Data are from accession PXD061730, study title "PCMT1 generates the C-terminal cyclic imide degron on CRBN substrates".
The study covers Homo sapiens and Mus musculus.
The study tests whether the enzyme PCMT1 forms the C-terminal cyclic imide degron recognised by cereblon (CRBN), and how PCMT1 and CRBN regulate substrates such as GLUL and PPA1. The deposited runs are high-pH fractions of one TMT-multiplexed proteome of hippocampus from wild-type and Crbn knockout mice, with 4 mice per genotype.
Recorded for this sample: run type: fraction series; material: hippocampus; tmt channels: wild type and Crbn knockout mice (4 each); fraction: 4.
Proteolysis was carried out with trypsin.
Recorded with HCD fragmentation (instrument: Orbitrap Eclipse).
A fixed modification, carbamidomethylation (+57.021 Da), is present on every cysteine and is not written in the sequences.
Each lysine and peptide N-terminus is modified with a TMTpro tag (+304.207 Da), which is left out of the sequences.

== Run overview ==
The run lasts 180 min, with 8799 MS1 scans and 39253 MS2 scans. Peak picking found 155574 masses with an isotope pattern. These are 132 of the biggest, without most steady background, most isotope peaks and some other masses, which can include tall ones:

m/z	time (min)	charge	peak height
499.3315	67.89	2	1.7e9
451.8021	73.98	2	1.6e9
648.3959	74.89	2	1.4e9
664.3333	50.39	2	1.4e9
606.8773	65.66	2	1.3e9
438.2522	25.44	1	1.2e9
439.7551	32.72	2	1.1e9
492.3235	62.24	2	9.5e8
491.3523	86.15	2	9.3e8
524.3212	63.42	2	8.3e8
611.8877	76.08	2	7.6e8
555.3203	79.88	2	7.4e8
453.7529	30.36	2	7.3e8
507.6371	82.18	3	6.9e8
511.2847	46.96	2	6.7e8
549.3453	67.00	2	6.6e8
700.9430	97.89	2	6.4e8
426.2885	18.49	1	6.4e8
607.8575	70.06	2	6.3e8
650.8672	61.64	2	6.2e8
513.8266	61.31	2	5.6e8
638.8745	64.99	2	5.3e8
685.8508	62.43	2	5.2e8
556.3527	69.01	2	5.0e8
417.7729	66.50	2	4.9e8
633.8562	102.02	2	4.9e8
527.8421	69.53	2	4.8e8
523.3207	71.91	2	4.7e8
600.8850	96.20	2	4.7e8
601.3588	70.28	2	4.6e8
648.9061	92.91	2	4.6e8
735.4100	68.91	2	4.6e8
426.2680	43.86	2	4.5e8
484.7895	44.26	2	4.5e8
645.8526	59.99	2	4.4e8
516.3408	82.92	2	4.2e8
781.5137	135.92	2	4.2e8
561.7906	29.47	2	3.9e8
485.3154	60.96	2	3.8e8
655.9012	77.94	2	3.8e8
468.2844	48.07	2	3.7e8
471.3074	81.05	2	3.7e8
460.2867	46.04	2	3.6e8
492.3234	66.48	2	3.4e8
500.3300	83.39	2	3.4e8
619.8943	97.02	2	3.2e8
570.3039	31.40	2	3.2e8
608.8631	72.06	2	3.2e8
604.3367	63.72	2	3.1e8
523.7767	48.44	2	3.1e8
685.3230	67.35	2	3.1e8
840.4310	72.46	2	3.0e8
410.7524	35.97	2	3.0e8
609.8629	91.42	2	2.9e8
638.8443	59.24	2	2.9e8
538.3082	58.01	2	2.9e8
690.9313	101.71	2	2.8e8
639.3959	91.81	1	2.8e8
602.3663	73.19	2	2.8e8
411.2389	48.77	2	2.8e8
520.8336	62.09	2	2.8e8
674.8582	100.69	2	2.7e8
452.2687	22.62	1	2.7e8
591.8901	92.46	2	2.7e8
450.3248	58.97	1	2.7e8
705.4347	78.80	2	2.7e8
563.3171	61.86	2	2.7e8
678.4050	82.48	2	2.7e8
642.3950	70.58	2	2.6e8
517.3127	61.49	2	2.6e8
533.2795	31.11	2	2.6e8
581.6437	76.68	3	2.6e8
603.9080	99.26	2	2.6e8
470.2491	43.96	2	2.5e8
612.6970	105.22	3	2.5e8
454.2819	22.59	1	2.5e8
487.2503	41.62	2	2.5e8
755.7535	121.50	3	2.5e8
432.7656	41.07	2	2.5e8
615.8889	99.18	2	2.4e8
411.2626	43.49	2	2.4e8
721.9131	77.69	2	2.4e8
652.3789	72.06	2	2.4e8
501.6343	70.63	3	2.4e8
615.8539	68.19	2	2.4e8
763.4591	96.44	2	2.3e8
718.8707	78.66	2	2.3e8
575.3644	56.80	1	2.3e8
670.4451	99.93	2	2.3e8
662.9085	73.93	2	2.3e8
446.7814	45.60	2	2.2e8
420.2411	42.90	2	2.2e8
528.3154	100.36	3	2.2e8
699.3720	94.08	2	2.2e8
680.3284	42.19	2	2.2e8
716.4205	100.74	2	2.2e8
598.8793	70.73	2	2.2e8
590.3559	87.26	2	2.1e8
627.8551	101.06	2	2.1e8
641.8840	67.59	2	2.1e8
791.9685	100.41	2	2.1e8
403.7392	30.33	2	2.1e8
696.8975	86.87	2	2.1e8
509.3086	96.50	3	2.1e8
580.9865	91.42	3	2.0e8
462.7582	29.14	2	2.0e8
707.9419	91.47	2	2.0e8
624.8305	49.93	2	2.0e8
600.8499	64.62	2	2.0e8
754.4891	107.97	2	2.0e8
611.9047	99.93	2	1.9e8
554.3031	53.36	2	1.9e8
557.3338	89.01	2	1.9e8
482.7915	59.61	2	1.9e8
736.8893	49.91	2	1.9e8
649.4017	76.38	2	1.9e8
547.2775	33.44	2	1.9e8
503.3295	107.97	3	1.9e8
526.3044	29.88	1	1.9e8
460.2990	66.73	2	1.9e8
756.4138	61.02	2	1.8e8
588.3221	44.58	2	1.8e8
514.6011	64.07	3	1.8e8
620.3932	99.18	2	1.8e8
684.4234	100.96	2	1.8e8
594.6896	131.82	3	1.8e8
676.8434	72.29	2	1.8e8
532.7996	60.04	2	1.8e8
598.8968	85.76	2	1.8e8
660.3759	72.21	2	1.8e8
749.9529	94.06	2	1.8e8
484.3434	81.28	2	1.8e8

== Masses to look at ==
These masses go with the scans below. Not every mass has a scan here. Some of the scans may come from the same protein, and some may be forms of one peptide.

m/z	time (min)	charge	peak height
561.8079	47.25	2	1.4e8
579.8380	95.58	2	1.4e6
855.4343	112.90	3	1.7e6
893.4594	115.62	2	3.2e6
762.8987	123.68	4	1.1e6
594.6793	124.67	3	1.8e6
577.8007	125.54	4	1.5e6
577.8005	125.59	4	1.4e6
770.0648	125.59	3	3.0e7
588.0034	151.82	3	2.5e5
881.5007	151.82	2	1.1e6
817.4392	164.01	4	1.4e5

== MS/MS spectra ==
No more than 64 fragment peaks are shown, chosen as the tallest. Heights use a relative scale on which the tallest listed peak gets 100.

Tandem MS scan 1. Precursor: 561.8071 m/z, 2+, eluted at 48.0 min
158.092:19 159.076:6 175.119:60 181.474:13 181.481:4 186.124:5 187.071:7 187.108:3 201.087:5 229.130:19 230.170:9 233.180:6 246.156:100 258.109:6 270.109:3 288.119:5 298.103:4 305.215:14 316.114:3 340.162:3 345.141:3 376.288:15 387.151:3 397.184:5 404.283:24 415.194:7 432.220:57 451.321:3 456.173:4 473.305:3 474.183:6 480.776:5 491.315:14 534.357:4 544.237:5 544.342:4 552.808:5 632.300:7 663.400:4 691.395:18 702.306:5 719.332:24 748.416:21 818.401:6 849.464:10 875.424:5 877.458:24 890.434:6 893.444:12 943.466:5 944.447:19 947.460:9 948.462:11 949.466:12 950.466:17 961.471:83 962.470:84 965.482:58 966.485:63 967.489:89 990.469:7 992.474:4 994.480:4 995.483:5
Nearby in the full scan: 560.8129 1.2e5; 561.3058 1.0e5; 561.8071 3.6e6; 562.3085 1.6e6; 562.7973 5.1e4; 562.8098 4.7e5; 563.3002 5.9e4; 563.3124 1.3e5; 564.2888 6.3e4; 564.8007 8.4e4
Peptide: VSAEGEAR
P(correct): 0.99
Protein: Microtubule-associated protein 1B (Map1b, P14873)
Labelled peaks: y1 = 175.119, y2 = 246.156, y4 = 432.220, y6 = 632.300, y7 = 719.332, b1 = 404.283, b2 = 491.315, b4 = 691.395, b5 = 748.416, b6 = 877.458, y1-NH3 = 158.092, y2-NH3 = 229.130, y4-NH3 = 415.194, y5-NH3 = 544.237, y7-NH3 = 702.306, b2-H2O = 473.305, b3-H2O = 544.342, a1 = 376.288, a3 = 534.357, a4 = 663.400, a6 = 849.464, internal SA = 159.076, internal EG = 187.071, internal AE = 201.087, internal AEG = 258.109, internal SAE-H2O = 270.109, internal SAE = 288.119, internal EGE-H2O = 298.103, internal EGE = 316.114, internal SAEG = 345.141, internal AEGE = 387.151, whole tag = 305.215

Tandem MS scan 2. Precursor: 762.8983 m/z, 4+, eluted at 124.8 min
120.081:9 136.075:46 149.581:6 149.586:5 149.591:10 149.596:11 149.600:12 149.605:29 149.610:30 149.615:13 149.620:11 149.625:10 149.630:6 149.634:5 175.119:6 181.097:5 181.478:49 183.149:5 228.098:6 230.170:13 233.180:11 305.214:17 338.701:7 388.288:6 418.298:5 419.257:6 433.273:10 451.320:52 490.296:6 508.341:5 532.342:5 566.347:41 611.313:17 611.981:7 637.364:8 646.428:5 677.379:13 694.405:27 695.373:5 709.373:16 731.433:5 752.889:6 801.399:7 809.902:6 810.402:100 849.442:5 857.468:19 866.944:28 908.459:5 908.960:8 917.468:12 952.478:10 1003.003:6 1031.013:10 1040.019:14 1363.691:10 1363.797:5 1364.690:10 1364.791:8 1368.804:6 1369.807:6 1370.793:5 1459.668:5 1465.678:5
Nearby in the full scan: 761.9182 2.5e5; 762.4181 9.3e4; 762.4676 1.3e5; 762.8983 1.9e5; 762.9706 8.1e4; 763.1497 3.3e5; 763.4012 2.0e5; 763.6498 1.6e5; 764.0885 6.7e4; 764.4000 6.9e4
Peptide: QGFPDRESPVSDLTSTGLYQDK
P(correct): 0.99
Protein: Microtubule-associated protein 1B (Map1b, P14873)
Labelled peaks: y1 = 451.320, y2 = 566.347, y3 = 694.405, y4 = 857.468, b1 = 433.273, b2 = 490.296, b3 = 637.364, b5 = 849.442, b8^2 = 611.313, b10^2 = 709.373, b11^2 = 752.889, b12^2 = 810.402, b13^2 = 866.944, b14^2 = 917.468, b17^2 = 1040.019, y3-NH3 = 677.379, y3-H2O^2 = 338.701, b12-H2O^2 = 801.399, b14-H2O^2 = 908.459, b14-NH3^2 = 908.960, b15-NH3^2 = 952.478, b16-NH3^2 = 1003.003, b17-H2O^2 = 1031.013, immonium F = 120.081, immonium Y = 136.075, whole tag = 305.214

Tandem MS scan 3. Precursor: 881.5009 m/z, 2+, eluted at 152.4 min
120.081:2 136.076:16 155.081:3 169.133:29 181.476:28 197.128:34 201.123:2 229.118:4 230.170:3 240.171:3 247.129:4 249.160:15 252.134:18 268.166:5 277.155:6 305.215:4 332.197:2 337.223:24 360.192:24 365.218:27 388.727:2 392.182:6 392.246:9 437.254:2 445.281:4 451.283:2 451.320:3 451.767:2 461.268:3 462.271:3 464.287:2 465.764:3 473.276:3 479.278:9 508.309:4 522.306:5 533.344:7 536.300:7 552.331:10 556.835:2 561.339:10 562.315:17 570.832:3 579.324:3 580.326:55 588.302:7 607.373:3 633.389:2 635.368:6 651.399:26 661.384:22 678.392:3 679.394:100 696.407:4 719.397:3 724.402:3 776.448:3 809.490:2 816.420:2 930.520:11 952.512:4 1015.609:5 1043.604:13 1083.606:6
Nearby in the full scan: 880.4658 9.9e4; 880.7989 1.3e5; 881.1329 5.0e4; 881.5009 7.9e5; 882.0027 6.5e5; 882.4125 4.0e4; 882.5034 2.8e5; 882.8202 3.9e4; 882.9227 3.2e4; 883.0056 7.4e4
Peptide: SSTVPPGLPVYLDL
P(correct): 0.99
Protein: Microtubule-associated protein 1B (Map1b, P14873)
Labelled peaks: y2 = 247.129, y6 = 719.397, y10 = 1083.606, b1 = 392.246, b2 = 479.278, b3 = 580.326, b4 = 679.394, b5 = 776.448, b7 = 930.520, b8 = 1043.604, y2-H2O = 229.118, b2-H2O = 461.268, b3-H2O = 562.315, b4-H2O = 661.384, a2 = 451.283, a3 = 552.331, a4 = 651.399, a8 = 1015.609, internal PG = 155.081, internal VP-CO = 169.133, internal VP = 197.128, internal TV = 201.123, internal YL-CO = 249.160, internal PPG = 252.134, internal PGL = 268.166, internal YL = 277.155, internal PVY = 360.192, internal PPGL = 365.218, internal YLD = 392.182, internal PPGLP = 462.271, internal PGLPV = 464.287, internal LPVY = 473.276, internal PPGLPV = 561.339, internal PVYLD = 588.302, immonium Y = 136.076, whole tag = 305.215

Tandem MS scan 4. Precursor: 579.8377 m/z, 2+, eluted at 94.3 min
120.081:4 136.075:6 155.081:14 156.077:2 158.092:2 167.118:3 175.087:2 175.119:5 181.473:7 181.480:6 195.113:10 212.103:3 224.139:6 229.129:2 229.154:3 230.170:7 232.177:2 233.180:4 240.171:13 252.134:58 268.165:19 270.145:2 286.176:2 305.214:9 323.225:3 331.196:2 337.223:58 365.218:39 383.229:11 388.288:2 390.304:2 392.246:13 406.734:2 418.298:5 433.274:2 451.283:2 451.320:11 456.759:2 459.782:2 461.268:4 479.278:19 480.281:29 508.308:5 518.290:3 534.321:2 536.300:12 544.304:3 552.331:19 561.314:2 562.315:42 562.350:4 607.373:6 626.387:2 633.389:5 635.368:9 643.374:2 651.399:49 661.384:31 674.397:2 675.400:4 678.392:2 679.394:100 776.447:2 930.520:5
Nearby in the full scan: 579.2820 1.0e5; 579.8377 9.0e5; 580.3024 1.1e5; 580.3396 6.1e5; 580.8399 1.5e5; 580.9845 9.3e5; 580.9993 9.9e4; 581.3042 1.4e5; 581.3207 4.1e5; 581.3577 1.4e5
Against scan 3, the neutral mass is about 603.33 Da lighter. Recurring here: scan 3's b1, b2, b4, b5 and b7. Shifted by that mass: that scan's y10 to 480.281 (y5 here).
Peptide: SSTVPPGLP
P(correct): 0.99
Protein: Microtubule-associated protein 1B (Map1b, P14873)
Labelled peaks: y2 = 229.154, y3 = 286.176, y4 = 383.229, y5 = 480.281, b1 = 392.246, b2 = 479.278, b4 = 679.394, b5 = 776.447, b7 = 930.520, y3-H2O = 268.165, y4-H2O = 365.218, b2-H2O = 461.268, b3-H2O = 562.315, b4-H2O = 661.384, a2 = 451.283, a3 = 552.331, a4 = 651.399, internal PG = 155.081, internal PP-CO = 167.118, internal PP = 195.113, internal PPG = 252.134, whole tag = 305.214

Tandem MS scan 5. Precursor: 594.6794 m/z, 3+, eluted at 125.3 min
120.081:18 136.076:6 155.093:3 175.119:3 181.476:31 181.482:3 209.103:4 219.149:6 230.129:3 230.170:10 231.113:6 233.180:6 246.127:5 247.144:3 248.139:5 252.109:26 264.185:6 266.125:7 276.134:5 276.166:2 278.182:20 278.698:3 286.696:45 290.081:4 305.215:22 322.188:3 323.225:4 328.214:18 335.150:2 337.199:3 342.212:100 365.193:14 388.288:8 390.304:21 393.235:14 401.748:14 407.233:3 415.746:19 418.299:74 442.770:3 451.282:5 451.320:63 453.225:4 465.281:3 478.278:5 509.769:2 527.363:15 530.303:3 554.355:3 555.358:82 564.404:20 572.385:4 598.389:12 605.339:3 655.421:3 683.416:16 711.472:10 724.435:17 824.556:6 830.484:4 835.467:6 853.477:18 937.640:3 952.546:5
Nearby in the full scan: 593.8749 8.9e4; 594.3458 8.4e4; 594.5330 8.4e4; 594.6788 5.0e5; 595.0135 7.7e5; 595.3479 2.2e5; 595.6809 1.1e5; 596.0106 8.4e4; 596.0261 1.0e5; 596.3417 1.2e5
Peptide: IHQFVECLK
P(correct): 0.99
Protein: Monoacylglycerol lipase ABHD6 (Abhd6, Q8R2Y0)
Labelled peaks: y1 = 451.320, y2 = 564.404, y3 = 724.435, y4 = 853.477, y5 = 952.546, b1 = 418.299, b2 = 555.358, b2^2 = 278.182, b3 = 683.416, b3^2 = 342.212, b4 = 830.484, b4^2 = 415.746, b5^2 = 465.281, y4-H2O = 835.467, y7-H2O^2 = 605.339, b4-NH3^2 = 407.233, a1 = 390.304, a2 = 527.363, a3 = 655.421, internal FV-CO = 219.149, internal FV = 247.144, internal QF-CO = 248.139, internal HQ = 266.125, internal QF = 276.134, internal EC = 290.081, immonium F = 120.081, whole tag = 305.215

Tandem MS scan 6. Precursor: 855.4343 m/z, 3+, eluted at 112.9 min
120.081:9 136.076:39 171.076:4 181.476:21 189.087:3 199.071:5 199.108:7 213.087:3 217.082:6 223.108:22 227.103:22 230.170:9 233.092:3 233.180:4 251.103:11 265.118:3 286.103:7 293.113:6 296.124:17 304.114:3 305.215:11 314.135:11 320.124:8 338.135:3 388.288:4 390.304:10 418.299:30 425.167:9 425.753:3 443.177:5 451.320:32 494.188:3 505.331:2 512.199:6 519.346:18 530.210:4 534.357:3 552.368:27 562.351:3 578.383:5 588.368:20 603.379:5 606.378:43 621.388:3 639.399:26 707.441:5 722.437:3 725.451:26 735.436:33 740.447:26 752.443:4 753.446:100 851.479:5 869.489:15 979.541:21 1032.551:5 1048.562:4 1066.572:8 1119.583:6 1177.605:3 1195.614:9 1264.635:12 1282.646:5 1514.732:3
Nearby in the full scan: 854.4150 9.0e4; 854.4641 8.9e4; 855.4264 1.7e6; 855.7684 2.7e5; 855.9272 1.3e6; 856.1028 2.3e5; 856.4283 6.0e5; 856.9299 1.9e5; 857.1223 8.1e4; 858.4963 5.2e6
Peptide: ITSFPESESYSYETSTK
P(correct): 0.99
Protein: Microtubule-associated protein 1B (Map1b, P14873)
Labelled peaks: y1 = 451.320, y2 = 552.368, y3 = 639.399, y4 = 740.447, y5 = 869.489, y6 = 1032.551, y7 = 1119.583, b1 = 418.299, b2 = 519.346, b3 = 606.378, b4 = 753.446, b6 = 979.541, b7 = 1066.572, b8 = 1195.614, b9 = 1282.646, y2-H2O = 534.357, y3-H2O = 621.388, y4-H2O = 722.437, y5-H2O = 851.479, b3-H2O = 588.368, b4-H2O = 735.436, b7-H2O = 1048.562, b8-H2O = 1177.605, b9-H2O = 1264.635, b11-H2O = 1514.732, a1 = 390.304, a3 = 578.383, a4 = 725.451, internal TS-H2O = 171.076, internal TS = 189.087, internal ES-H2O = 199.071, internal PE-CO = 199.108, internal ES = 217.082, internal SY-CO = 223.108, internal PE = 227.103, internal SY-H2O = 233.092, internal SY = 251.103, internal YE-CO = 265.118, internal SES-H2O = 286.103, internal YE = 293.113, internal PES-H2O = 296.124, internal SES = 304.114, internal PES = 314.135, internal SYS-H2O = 320.124, internal SYS = 338.135, internal PESE = 443.177, internal PESES = 530.210, immonium F = 120.081, immonium Y = 136.076, whole tag = 305.215

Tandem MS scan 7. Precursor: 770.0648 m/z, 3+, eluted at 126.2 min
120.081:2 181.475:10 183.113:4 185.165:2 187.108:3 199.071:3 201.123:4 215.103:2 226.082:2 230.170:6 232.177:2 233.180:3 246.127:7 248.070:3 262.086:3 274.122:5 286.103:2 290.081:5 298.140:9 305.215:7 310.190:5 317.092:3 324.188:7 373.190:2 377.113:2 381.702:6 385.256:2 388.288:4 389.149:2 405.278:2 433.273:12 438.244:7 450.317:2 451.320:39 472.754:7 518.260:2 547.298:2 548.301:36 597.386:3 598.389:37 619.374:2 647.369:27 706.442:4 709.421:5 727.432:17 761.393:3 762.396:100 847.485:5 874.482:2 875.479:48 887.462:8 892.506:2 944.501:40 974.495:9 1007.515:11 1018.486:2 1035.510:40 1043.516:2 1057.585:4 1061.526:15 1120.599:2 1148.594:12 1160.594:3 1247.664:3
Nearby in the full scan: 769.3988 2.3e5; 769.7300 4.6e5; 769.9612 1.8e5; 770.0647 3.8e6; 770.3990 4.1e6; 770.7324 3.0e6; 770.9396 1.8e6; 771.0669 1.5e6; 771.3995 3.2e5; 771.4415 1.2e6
Peptide: QDVDLCLVSSCEFK
P(correct): 0.99
Protein: Microtubule-associated protein 1B (Map1b, P14873)
Labelled peaks: y1 = 451.320, y2 = 598.389, y3 = 727.432, y4 = 887.462, y5 = 974.495, y6 = 1061.526, y7 = 1160.594, b1 = 433.273, b2 = 548.301, b3 = 647.369, b4 = 762.396, b5 = 875.479, b6 = 1035.510, b7 = 1148.594, b8 = 1247.664, y3-H2O = 709.421, y6-H2O = 1043.516, b6-NH3 = 1018.486, a1 = 405.278, a3 = 619.374, a5 = 847.485, a6 = 1007.515, a7 = 1120.599, internal VS = 187.108, internal DV = 215.103, internal LC-CO = 246.127, internal SC = 248.070, internal CE-CO = 262.086, internal LC = 274.122, internal CE = 290.081, internal CLV = 373.190, internal SCE = 377.113, internal DLC = 389.149, immonium F = 120.081, whole tag = 305.215

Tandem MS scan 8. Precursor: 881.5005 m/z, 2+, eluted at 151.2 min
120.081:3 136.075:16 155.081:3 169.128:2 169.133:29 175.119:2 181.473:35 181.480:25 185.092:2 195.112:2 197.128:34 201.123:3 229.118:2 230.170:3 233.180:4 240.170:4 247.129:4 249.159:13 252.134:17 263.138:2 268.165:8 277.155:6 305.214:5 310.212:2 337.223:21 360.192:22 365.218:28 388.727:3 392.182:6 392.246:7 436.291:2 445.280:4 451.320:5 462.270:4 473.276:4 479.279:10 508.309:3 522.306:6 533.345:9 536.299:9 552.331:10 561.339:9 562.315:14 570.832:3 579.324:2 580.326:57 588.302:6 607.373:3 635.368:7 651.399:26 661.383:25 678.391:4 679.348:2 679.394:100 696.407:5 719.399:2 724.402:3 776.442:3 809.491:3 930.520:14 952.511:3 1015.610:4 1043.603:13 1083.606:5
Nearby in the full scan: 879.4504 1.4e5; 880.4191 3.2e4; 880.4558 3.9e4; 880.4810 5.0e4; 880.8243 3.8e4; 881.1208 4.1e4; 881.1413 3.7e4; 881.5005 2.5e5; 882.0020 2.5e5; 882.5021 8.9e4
Same precursor as scan 3. Recurring here: that scan's b3, b4, b5, b7, b8, y2, y6 and y10.
Peptide: SSTVPPGLPVYLDL
P(correct): 0.99
Protein: Microtubule-associated protein 1B (Map1b, P14873)
Labelled peaks: y2 = 247.129, y6 = 719.399, y10 = 1083.606, b1 = 392.246, b2 = 479.279, b3 = 580.326, b4 = 679.394, b5 = 776.442, b7 = 930.520, b8 = 1043.603, y2-H2O = 229.118, b3-H2O = 562.315, b4-H2O = 661.383, a3 = 552.331, a4 = 651.399, a8 = 1015.610, internal PG = 155.081, internal VP-CO = 169.133, internal PP = 195.112, internal VP = 197.128, internal TV = 201.123, internal YL-CO = 249.159, internal PPG = 252.134, internal VY = 263.138, internal PGL = 268.165, internal YL = 277.155, internal LPV = 310.212, internal PVY = 360.192, internal PPGL = 365.218, internal YLD = 392.182, internal PPGLP = 462.270, internal LPVY = 473.276, internal PPGLPV = 561.339, internal PVYLD = 588.302, immonium Y = 136.075, whole tag = 305.214

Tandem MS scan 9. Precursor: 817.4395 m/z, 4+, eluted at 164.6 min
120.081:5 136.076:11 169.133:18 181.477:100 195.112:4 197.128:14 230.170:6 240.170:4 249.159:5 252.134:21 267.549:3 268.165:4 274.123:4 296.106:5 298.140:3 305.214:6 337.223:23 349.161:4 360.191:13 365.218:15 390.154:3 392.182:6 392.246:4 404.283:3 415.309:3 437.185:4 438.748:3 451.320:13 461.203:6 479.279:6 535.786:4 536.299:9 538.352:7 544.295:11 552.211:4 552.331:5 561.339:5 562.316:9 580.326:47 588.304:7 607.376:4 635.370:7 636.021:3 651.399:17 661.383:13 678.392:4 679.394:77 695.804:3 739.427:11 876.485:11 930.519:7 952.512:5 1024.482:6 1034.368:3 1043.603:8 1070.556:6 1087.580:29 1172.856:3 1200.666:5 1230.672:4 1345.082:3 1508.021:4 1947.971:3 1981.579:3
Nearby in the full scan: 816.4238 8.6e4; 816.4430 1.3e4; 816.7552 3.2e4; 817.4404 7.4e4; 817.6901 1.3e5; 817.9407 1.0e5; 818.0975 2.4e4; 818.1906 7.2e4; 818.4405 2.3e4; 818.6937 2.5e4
Compared with scan 3, this peptide measures about 1504.74 Da heavier. The peaks in common include scan 3's b1, b2, b3, b4, b7 and b8.
Peptide: SSTVPPGLPVYLDLCYIPNHSNSK
P(correct): 0.99
Protein: Microtubule-associated protein 1B (Map1b, P14873)
Labelled peaks: y1 = 451.320, y2 = 538.352, y4 = 739.427, y5 = 876.485, y5^2 = 438.748, y7 = 1087.580, y7^2 = 544.295, y8 = 1200.666, b1 = 392.246, b2 = 479.279, b3 = 580.326, b4 = 679.394, b7 = 930.519, b8 = 1043.603, y3-NH3 = 635.370, y7-NH3 = 1070.556, y7-NH3^2 = 535.786, b3-H2O = 562.316, b4-H2O = 661.383, a3 = 552.331, a4 = 651.399, internal VP-CO = 169.133, internal PP = 195.112, internal VP = 197.128, internal PPG = 252.134, internal PGL = 268.165, internal LC = 274.123, internal PNH = 349.161, internal PVY = 360.191, internal PPGL = 365.218, internal YLD = 392.182, internal LCY = 437.185, internal DLCY = 552.211, internal PPGLPV = 561.339, internal PVYLD = 588.304, immonium Y = 136.076, whole tag = 305.214

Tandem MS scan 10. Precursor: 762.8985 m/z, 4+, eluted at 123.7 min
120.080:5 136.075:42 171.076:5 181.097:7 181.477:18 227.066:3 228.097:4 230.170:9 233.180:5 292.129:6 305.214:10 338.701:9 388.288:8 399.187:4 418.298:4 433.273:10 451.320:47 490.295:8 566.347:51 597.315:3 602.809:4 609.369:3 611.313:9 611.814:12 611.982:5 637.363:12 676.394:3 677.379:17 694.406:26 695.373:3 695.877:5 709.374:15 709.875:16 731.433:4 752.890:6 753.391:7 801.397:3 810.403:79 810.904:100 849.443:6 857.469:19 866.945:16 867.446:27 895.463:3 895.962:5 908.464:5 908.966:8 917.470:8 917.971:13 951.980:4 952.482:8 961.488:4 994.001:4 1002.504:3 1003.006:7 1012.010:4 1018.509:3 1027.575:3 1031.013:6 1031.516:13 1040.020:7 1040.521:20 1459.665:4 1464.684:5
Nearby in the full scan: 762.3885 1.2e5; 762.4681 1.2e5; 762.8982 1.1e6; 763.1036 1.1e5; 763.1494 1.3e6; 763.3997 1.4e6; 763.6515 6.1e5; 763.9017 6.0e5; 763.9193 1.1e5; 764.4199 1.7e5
The same precursor as scan 2. The peaks in common include that scan's b12^2, b13^2, b14^2, b17^2, y1, y2, y3 and y4.
Peptide: QGFPDRESPVSDLTSTGLYQDK
P(correct): 0.99
Protein: Microtubule-associated protein 1B (Map1b, P14873)
Labelled peaks: y1 = 451.320, y2 = 566.347, y3 = 694.406, y4 = 857.469, y6 = 1027.575, b1 = 433.273, b2 = 490.295, b3 = 637.363, b5 = 849.443, b8^2 = 611.313, b10^2 = 709.374, b11^2 = 752.890, b12^2 = 810.403, b13^2 = 866.945, b14^2 = 917.470, b17^2 = 1040.020, y3-H2O = 676.394, y3-NH3 = 677.379, y3-H2O^2 = 338.701, b12-H2O^2 = 801.397, b14-H2O^2 = 908.464, b15-H2O^2 = 951.980, b16-H2O^2 = 1002.504, b17-H2O^2 = 1031.013, b17-NH3^2 = 1031.516, a3 = 609.369, internal YQ = 292.129, internal PVSD = 399.187, immonium F = 120.080, immonium Y = 136.075, whole tag = 305.214, b8^2+i = 611.814, b10^2+i = 709.875, b11^2+i = 753.391, b12^2+i = 810.904, b13^2+i = 867.446, b14-H2O^2+i = 908.966, b14^2+i = 917.971, b15-H2O^2+i = 952.482, b16-H2O^2+i = 1003.006

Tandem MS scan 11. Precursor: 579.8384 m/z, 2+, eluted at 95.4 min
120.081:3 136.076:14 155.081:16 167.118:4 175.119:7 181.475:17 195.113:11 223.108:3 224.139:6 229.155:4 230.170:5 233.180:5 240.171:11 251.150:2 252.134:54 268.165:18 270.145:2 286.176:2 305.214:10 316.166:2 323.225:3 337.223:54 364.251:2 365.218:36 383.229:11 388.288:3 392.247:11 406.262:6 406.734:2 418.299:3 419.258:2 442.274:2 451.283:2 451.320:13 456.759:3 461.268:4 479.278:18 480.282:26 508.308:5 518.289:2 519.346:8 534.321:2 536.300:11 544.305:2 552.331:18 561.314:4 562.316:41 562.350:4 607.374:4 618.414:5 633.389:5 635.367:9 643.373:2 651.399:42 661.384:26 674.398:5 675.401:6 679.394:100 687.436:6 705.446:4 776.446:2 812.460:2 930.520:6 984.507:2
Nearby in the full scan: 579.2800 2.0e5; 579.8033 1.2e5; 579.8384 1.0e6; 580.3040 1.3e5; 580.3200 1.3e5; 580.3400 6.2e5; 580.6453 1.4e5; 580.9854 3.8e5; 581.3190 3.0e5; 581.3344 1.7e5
The same precursor as scan 4. Recurring here: that scan's b2, b4, b5, b7, y2, y3, y4 and y5.
Peptide: SSTVPPGLP
P(correct): 0.99
Protein: Microtubule-associated protein 1B (Map1b, P14873)
Labelled peaks: y2 = 229.155, y3 = 286.176, y4 = 383.229, y5 = 480.282, b1 = 392.247, b2 = 479.278, b4 = 679.394, b5 = 776.446, b7 = 930.520, y3-H2O = 268.165, y4-H2O = 365.218, b2-H2O = 461.268, b3-H2O = 562.316, b4-H2O = 661.384, a1 = 364.251, a2 = 451.283, a3 = 552.331, a4 = 651.399, internal PPG = 252.134, whole tag = 305.214

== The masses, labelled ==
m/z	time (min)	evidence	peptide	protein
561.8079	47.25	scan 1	VSAEGEAR	Map1b
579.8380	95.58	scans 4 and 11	SSTVPPGLP	Map1b
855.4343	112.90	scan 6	ITSFPESESYSYETSTK	Map1b
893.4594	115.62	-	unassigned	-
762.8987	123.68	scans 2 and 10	QGFPDRESPVSDLTSTGLYQDK	Map1b
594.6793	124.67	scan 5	IHQFVECLK	Abhd6
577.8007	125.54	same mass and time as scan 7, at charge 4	QDVDLCLVSSCEFK	Map1b
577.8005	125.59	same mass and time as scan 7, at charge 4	QDVDLCLVSSCEFK	Map1b
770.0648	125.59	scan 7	QDVDLCLVSSCEFK	Map1b
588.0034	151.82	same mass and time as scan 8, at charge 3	SSTVPPGLPVYLDL	Map1b
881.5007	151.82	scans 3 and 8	SSTVPPGLPVYLDL	Map1b
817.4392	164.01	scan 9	SSTVPPGLPVYLDLCYIPNHSNSK	Map1b

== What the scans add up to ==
- Scans 1, 2, 3, 4, 6, 7, 8, 9, 10 and 11: 7 peptides of Microtubule-associated protein 1B (Map1b, P14873). These scans cover residues 1283-1290, 1431-1452, 2010-2026, 2074-2087 and 2343-2366 of its 2464 residues.